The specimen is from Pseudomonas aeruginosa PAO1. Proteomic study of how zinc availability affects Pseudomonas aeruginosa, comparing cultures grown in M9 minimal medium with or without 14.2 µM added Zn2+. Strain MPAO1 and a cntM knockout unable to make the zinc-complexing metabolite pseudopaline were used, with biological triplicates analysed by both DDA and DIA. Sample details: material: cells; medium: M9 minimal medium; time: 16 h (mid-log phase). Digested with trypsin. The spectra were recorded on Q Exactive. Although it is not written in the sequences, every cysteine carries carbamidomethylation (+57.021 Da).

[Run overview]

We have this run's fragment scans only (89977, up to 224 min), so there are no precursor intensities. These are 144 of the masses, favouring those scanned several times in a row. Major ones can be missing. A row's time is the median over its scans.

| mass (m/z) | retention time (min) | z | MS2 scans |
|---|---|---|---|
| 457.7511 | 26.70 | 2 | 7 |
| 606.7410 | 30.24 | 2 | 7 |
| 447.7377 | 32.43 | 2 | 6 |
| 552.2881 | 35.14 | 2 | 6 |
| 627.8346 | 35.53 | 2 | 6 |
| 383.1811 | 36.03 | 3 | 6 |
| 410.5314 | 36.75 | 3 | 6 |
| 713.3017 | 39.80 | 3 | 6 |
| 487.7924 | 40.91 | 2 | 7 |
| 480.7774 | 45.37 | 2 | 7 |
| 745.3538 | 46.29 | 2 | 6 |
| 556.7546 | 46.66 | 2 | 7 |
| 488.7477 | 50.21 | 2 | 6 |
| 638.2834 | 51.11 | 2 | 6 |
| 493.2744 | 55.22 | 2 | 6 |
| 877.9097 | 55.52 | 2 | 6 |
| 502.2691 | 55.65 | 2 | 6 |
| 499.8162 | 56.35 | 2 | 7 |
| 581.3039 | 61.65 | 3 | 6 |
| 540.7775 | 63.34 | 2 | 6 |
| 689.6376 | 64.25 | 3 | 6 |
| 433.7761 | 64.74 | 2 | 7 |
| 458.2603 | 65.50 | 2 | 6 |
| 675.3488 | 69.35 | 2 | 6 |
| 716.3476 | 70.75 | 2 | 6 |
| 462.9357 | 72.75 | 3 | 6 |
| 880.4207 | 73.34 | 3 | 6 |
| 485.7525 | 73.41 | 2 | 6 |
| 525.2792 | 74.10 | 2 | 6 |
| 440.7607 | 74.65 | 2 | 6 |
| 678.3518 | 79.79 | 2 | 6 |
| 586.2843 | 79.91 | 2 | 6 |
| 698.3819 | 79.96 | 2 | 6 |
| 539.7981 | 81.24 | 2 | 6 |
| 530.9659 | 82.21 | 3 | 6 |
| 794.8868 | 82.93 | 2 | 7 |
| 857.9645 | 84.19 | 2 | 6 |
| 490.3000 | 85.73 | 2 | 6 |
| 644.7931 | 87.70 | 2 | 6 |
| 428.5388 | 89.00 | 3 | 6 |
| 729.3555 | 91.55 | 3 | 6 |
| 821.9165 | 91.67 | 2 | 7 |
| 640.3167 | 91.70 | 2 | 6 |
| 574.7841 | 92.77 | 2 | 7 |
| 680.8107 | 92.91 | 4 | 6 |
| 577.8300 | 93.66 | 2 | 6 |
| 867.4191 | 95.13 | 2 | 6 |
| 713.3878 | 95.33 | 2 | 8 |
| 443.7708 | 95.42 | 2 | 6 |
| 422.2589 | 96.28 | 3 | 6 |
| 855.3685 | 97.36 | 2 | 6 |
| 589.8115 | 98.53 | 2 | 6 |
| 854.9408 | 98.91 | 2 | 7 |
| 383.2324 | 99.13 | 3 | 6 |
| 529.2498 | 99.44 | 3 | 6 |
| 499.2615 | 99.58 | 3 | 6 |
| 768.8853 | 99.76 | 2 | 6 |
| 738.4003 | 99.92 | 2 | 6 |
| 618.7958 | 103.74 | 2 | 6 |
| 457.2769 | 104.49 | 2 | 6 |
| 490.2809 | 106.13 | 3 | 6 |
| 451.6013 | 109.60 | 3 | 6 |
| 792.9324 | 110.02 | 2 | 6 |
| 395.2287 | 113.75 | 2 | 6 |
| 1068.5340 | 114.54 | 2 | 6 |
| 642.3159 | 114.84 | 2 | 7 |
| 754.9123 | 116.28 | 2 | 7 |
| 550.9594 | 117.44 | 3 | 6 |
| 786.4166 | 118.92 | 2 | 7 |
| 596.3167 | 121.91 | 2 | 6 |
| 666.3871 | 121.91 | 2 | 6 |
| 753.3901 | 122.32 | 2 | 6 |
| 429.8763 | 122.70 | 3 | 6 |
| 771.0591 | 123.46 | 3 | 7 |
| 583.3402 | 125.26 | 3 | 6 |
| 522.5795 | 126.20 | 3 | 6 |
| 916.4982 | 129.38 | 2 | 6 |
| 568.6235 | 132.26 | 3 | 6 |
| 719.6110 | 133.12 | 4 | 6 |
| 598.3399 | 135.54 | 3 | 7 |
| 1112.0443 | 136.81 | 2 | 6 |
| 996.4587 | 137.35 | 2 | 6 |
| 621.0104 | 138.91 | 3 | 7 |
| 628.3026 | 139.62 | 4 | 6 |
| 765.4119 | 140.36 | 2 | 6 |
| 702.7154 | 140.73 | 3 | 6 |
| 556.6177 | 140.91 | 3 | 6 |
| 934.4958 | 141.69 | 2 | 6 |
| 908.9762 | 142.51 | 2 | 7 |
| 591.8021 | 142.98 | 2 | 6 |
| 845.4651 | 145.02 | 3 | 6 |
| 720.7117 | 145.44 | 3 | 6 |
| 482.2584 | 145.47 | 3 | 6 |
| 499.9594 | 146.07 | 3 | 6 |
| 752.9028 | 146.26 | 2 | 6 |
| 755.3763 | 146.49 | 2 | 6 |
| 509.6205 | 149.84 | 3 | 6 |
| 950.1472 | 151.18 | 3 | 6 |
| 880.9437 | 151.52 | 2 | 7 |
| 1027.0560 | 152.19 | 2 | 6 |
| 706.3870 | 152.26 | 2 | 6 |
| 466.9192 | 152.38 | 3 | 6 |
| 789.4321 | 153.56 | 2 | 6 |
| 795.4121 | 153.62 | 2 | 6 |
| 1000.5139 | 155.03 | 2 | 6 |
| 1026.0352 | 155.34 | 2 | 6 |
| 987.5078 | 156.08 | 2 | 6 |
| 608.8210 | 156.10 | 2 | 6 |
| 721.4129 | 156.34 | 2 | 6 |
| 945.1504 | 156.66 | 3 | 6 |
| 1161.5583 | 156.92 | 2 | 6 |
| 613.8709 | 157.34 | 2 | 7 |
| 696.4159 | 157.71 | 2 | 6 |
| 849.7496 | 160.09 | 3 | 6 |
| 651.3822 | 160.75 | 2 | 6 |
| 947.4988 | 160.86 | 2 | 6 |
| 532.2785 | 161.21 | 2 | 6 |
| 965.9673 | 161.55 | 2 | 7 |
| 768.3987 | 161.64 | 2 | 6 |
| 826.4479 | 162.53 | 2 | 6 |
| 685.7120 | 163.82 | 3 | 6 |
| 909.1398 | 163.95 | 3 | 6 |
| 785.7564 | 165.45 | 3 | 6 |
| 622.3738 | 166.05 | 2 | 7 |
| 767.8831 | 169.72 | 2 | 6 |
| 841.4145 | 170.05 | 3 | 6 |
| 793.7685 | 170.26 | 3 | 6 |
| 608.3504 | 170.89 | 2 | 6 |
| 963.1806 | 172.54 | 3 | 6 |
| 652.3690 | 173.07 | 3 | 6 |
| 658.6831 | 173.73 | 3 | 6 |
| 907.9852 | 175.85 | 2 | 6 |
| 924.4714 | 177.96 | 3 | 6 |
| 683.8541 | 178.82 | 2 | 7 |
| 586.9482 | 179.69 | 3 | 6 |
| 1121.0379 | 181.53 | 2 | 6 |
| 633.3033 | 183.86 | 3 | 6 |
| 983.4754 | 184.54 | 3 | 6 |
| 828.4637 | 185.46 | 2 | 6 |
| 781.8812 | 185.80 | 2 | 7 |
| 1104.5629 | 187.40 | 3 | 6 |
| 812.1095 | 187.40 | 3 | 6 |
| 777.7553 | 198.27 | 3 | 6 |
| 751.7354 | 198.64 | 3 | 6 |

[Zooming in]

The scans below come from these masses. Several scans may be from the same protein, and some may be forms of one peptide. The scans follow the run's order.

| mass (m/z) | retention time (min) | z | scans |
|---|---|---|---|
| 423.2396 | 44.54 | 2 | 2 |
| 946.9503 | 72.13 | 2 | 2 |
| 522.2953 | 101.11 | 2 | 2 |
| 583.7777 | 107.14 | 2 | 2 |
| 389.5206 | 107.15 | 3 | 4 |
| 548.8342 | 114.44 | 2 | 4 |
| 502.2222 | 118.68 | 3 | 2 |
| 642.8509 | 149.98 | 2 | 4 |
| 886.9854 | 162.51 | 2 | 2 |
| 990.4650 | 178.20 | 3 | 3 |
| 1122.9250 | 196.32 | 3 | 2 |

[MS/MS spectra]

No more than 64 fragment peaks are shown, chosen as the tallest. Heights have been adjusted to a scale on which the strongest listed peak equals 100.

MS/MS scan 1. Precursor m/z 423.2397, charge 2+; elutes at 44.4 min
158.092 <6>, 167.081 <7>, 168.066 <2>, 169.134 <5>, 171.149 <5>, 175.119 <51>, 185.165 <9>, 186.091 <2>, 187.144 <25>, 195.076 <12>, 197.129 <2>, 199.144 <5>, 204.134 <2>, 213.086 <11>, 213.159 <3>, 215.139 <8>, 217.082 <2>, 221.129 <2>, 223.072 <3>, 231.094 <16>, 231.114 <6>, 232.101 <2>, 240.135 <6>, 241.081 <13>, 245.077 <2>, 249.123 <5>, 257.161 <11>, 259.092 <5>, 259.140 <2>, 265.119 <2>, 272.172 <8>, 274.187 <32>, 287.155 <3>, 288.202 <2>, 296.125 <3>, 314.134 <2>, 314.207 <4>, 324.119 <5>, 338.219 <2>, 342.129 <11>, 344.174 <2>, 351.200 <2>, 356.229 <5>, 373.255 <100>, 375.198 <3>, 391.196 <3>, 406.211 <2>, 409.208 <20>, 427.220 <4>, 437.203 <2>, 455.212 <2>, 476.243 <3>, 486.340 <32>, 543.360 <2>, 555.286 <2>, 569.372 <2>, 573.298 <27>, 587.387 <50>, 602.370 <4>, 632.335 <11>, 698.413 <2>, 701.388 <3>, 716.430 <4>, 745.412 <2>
Peak annotations:
373.255	y3
175.119	y1
587.387	y5
486.340	y4
274.187	y2
187.144	internal TI-CO
231.094	a2
241.081	b2-H2O
342.129	b3-H2O
257.161	y2-NH3
185.165	internal IV-CO
215.139	internal TI
158.092	y1-NH3
259.092	b2
356.229	y3-NH3
171.149	internal VV-CO
199.144	internal VV
716.430	y6
314.207	internal TIV
213.159	internal IV
698.413	y6-H2O
197.129	internal TI-H2O
455.212	b4-H2O
569.372	y5-H2O
Interpretation: EETIVVR - high

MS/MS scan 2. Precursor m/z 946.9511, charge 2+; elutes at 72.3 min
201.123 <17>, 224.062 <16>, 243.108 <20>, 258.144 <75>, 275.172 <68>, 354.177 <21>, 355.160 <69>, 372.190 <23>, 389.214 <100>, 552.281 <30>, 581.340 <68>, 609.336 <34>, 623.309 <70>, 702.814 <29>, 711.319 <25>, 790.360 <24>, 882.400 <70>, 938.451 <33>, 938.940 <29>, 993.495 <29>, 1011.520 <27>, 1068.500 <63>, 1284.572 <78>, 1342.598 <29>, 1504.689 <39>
Peak annotations:
389.214	y3
1284.572	y12
258.144	y2-NH3
623.309	y5
882.400	y8
581.340	a6
275.172	y2
1068.500	y10
1504.689	b15
609.336	b6
938.451	prec-NH3^2
552.281	y4
993.495	b10-H2O
702.814	y13-NH3^2
1011.520	b10
711.319	y13^2
790.360	y15^2
372.190	y3-NH3
243.108	internal NQ
201.123	b2
Interpretation: LSITGHTDSVGSDAYNQK - high

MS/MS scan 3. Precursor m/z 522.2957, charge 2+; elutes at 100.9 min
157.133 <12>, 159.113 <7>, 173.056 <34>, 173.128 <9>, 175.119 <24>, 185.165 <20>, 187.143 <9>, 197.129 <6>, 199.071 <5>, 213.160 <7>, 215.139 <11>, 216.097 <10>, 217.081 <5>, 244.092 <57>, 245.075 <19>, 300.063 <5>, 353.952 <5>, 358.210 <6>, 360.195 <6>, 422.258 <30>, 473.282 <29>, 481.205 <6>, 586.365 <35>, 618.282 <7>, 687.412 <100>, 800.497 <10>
Peak annotations:
687.412	y6
244.092	b3
586.365	y5
173.056	b2
473.282	y4
175.119	y1
215.139	internal IT
800.497	y7
216.097	a3
187.143	internal IT-CO
360.195	y3
197.129	internal IT-H2O
Interpretation: DGAITILQGR - high

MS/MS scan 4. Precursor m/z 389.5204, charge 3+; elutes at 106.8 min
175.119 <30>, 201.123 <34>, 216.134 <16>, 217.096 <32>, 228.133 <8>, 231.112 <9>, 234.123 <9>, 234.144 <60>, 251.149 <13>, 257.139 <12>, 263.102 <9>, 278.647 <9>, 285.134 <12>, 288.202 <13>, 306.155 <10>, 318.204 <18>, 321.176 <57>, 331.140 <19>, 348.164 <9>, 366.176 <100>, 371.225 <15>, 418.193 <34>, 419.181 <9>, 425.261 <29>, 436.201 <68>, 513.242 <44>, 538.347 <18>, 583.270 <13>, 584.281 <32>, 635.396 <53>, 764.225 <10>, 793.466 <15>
Peak annotations:
366.176	b3
436.201	y4
234.144	y2
321.176	y3
513.242	b4
418.193	y4-H2O
201.123	a2
584.281	b5
216.134	y2-H2O
251.149	internal LH
583.270	y5
285.134	internal HF
257.139	internal HF-CO
263.102	internal FD
348.164	b3-H2O
Interpretation: DLHFAFDSSK - high
Likely also present: VQFSAPIHLR/3 at m/z 389.89, with y1 175.119, b2 228.133, y2 288.202, y3 425.261, y4 538.347, y5 635.396, y7 793.466

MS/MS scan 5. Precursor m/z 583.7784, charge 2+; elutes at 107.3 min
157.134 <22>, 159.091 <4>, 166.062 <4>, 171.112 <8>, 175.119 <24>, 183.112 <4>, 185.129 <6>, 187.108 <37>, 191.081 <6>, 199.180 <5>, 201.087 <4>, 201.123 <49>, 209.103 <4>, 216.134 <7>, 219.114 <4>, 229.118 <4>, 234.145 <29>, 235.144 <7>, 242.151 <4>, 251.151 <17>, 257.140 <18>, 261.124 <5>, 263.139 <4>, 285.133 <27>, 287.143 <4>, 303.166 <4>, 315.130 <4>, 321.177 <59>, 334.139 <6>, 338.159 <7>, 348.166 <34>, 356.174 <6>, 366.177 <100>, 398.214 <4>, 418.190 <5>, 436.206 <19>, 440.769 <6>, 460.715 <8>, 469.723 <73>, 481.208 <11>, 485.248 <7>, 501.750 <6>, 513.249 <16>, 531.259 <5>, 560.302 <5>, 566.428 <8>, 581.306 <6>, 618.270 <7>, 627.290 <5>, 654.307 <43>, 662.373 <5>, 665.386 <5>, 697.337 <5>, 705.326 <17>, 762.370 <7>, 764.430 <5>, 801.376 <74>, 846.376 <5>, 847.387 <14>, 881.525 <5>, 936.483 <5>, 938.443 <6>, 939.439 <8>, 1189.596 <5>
Same neutral mass as scan 4, in a different charge state. The peaks in common include that scan's b3, b4, y2, y3 and y4.
Peak annotations:
366.177	b3
801.376	y7
469.723	y8^2
321.177	y3
201.123	a2
654.307	y6
348.166	b3-H2O
234.145	y2
285.133	internal HF
436.206	y4
257.140	internal HF-CO
251.151	internal LH
513.249	b4
481.208	internal FAFD
460.715	y8-H2O^2
485.248	a4
216.134	y2-H2O
334.139	internal AFD
938.443	y8
356.174	internal HFA
846.376	b7
418.190	y4-H2O
229.118	b2
219.114	internal FA
303.166	y3-H2O
Interpretation: DLHFAFDSSK - high

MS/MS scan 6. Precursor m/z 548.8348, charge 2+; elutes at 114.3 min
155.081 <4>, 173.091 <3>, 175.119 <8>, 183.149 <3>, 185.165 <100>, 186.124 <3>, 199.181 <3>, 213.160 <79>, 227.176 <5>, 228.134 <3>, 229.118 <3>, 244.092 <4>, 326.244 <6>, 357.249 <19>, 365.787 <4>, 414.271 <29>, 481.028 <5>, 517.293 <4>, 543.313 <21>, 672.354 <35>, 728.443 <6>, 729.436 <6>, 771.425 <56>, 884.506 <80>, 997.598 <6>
Peak annotations:
185.165	a2
884.506	y8
213.160	b2
771.425	y7
672.354	y6
414.271	y4
543.313	y5
357.249	y3
997.598	y9
326.244	b3
227.176	internal LL
155.081	internal GP
199.181	internal LL-CO
229.118	internal VE
Interpretation: VLLVEEGPLK - high

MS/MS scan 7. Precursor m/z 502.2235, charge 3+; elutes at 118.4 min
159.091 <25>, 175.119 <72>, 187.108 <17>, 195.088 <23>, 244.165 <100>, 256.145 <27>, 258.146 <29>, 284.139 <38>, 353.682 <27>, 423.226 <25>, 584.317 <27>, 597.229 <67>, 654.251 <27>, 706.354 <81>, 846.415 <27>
Peak annotations:
706.354	y5
597.229	b6
284.139	internal PW
258.146	y2-H2O
256.145	internal PW-CO
353.682	y5^2
423.226	y3
159.091	W immonium
195.088	b2
Interpretation: GHSAEDMAPWFEK - fairly high

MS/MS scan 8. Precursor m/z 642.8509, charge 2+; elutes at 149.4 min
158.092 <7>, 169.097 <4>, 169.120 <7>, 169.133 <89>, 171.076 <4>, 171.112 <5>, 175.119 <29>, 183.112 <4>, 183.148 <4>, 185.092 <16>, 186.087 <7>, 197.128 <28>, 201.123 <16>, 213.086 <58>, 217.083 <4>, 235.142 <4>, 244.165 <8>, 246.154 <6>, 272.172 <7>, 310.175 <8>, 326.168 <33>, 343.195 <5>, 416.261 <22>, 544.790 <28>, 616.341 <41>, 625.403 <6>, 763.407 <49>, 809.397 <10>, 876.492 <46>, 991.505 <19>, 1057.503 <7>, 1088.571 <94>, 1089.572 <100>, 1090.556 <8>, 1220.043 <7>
Peak annotations:
1089.572	y10 M+1
1088.571	y10
169.133	a2
213.086	internal PD
763.407	y7
876.492	y8
616.341	y6
326.168	internal PDL
175.119	y1
197.128	b2
544.790	y10^2
416.261	y4
185.092	internal PD-CO
158.092	y1-NH3
246.154	y2
171.112	internal GL
Interpretation: PVPDLFAEGLAR - high

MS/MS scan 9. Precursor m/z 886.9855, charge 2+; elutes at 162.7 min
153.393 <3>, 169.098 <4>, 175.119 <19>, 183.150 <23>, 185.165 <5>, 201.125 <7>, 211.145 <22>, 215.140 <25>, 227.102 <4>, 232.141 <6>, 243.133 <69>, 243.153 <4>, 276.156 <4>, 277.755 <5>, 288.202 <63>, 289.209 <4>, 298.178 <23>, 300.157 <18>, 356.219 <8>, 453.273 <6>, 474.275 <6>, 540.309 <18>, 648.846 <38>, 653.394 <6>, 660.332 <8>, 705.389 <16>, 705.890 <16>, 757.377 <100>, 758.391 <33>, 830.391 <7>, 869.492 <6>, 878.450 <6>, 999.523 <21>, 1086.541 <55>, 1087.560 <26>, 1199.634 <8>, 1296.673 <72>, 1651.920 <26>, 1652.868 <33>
Peak annotations: none made
Interpretation: no confident match

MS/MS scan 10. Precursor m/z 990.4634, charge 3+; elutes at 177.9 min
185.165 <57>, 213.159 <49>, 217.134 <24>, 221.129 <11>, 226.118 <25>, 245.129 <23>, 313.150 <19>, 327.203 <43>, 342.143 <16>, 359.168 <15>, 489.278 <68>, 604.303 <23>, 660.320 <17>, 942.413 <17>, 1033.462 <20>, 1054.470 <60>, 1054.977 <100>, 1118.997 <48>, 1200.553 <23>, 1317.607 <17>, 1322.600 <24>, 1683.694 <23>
Peak annotations:
1054.977	y18^2 M+1
489.278	y5
1054.470	y18^2
185.165	a2
213.159	b2
327.203	b3
226.118	internal PQ
217.134	internal PF-CO
245.129	internal PF
604.303	y6
1033.462	y9
313.150	internal PQS
1317.607	y11
359.168	internal NPF
Interpretation: VINPFYGAPQSIYSDHFQWDDGVTGR - fairly high

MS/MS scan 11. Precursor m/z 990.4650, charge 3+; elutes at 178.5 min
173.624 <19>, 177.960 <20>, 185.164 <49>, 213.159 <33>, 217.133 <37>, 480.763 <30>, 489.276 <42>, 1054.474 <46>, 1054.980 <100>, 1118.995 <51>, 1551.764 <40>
The same precursor as scan 10. Recurring here: scan 10's b2, y5 and y18^2.
Peak annotations:
1054.980	y18^2 M+1
185.164	a2
1054.474	y18^2
489.276	y5
213.159	b2
Interpretation: VINPFYGAPQSIYSDHFQWDDGVTGR - low

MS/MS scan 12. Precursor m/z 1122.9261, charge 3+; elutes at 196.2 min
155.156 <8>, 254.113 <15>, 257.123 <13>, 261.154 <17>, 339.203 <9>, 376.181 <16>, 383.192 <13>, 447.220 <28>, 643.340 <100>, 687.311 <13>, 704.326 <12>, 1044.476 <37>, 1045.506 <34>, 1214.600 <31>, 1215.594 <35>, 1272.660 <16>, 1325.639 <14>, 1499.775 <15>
Peak annotations:
643.340	y6
1044.476	y10
1215.594	y12 M+1
1045.506	b10
1214.600	y12
447.220	y4
261.154	y2
376.181	y3
1272.660	b13
1325.639	y13-NH3
257.123	b3
383.192	internal PVAD
687.311	b7-NH3
704.326	b7
Interpretation: ANAVANYLIDAGVPSSIIVGVQGLGESQPVADNK - fairly high

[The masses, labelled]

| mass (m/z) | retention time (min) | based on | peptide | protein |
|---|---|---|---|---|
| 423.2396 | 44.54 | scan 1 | EETIVVR | Probable outer membrane protein (Q9I4T3) |
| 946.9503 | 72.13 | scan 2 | LSITGHTDSVGSDAYNQK | Probable outer membrane protein (Q9I4T3) |
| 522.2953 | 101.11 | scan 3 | DGAITILQGR | Probable oxidoreductase (Q9I6D0) |
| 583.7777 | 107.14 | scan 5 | DLHFAFDSSK | Probable outer membrane protein (Q9I4T3) |
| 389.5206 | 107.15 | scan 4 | DLHFAFDSSK | Probable outer membrane protein (Q9I4T3) |
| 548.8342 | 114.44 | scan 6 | VLLVEEGPLK | Probable oxidoreductase (Q9I6D0) |
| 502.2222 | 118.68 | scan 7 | GHSAEDMAPWFEK | Probable oxidoreductase (Q9I6D0) |
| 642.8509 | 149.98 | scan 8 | PVPDLFAEGLAR | Probable oxidoreductase (Q9I6D0) |
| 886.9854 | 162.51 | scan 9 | unassigned | - |
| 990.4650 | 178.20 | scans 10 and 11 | VINPFYGAPQSIYSDHFQWDDGVTGR | Probable oxidoreductase (Q9I6D0) |
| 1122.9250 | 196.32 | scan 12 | ANAVANYLIDAGVPSSIIVGVQGLGESQPVADNK | Probable outer membrane protein (Q9I4T3) |

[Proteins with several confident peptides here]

- Scans 1, 2, 4, 5 and 12: 4 peptides of Probable outer membrane protein (PA1041, Q9I4T3). These scans cover residues 95-111, 136-153 and 159-192 of its 210 residues.
- Scans 3, 6, 7, 8 and 10: 5 peptides of Probable oxidoreductase (PA0364, Q9I6D0). These scans cover residues 2-13, 56-65, 92-101, 133-145 and 307-332 of its 531 residues. Scan 11 may belong here too.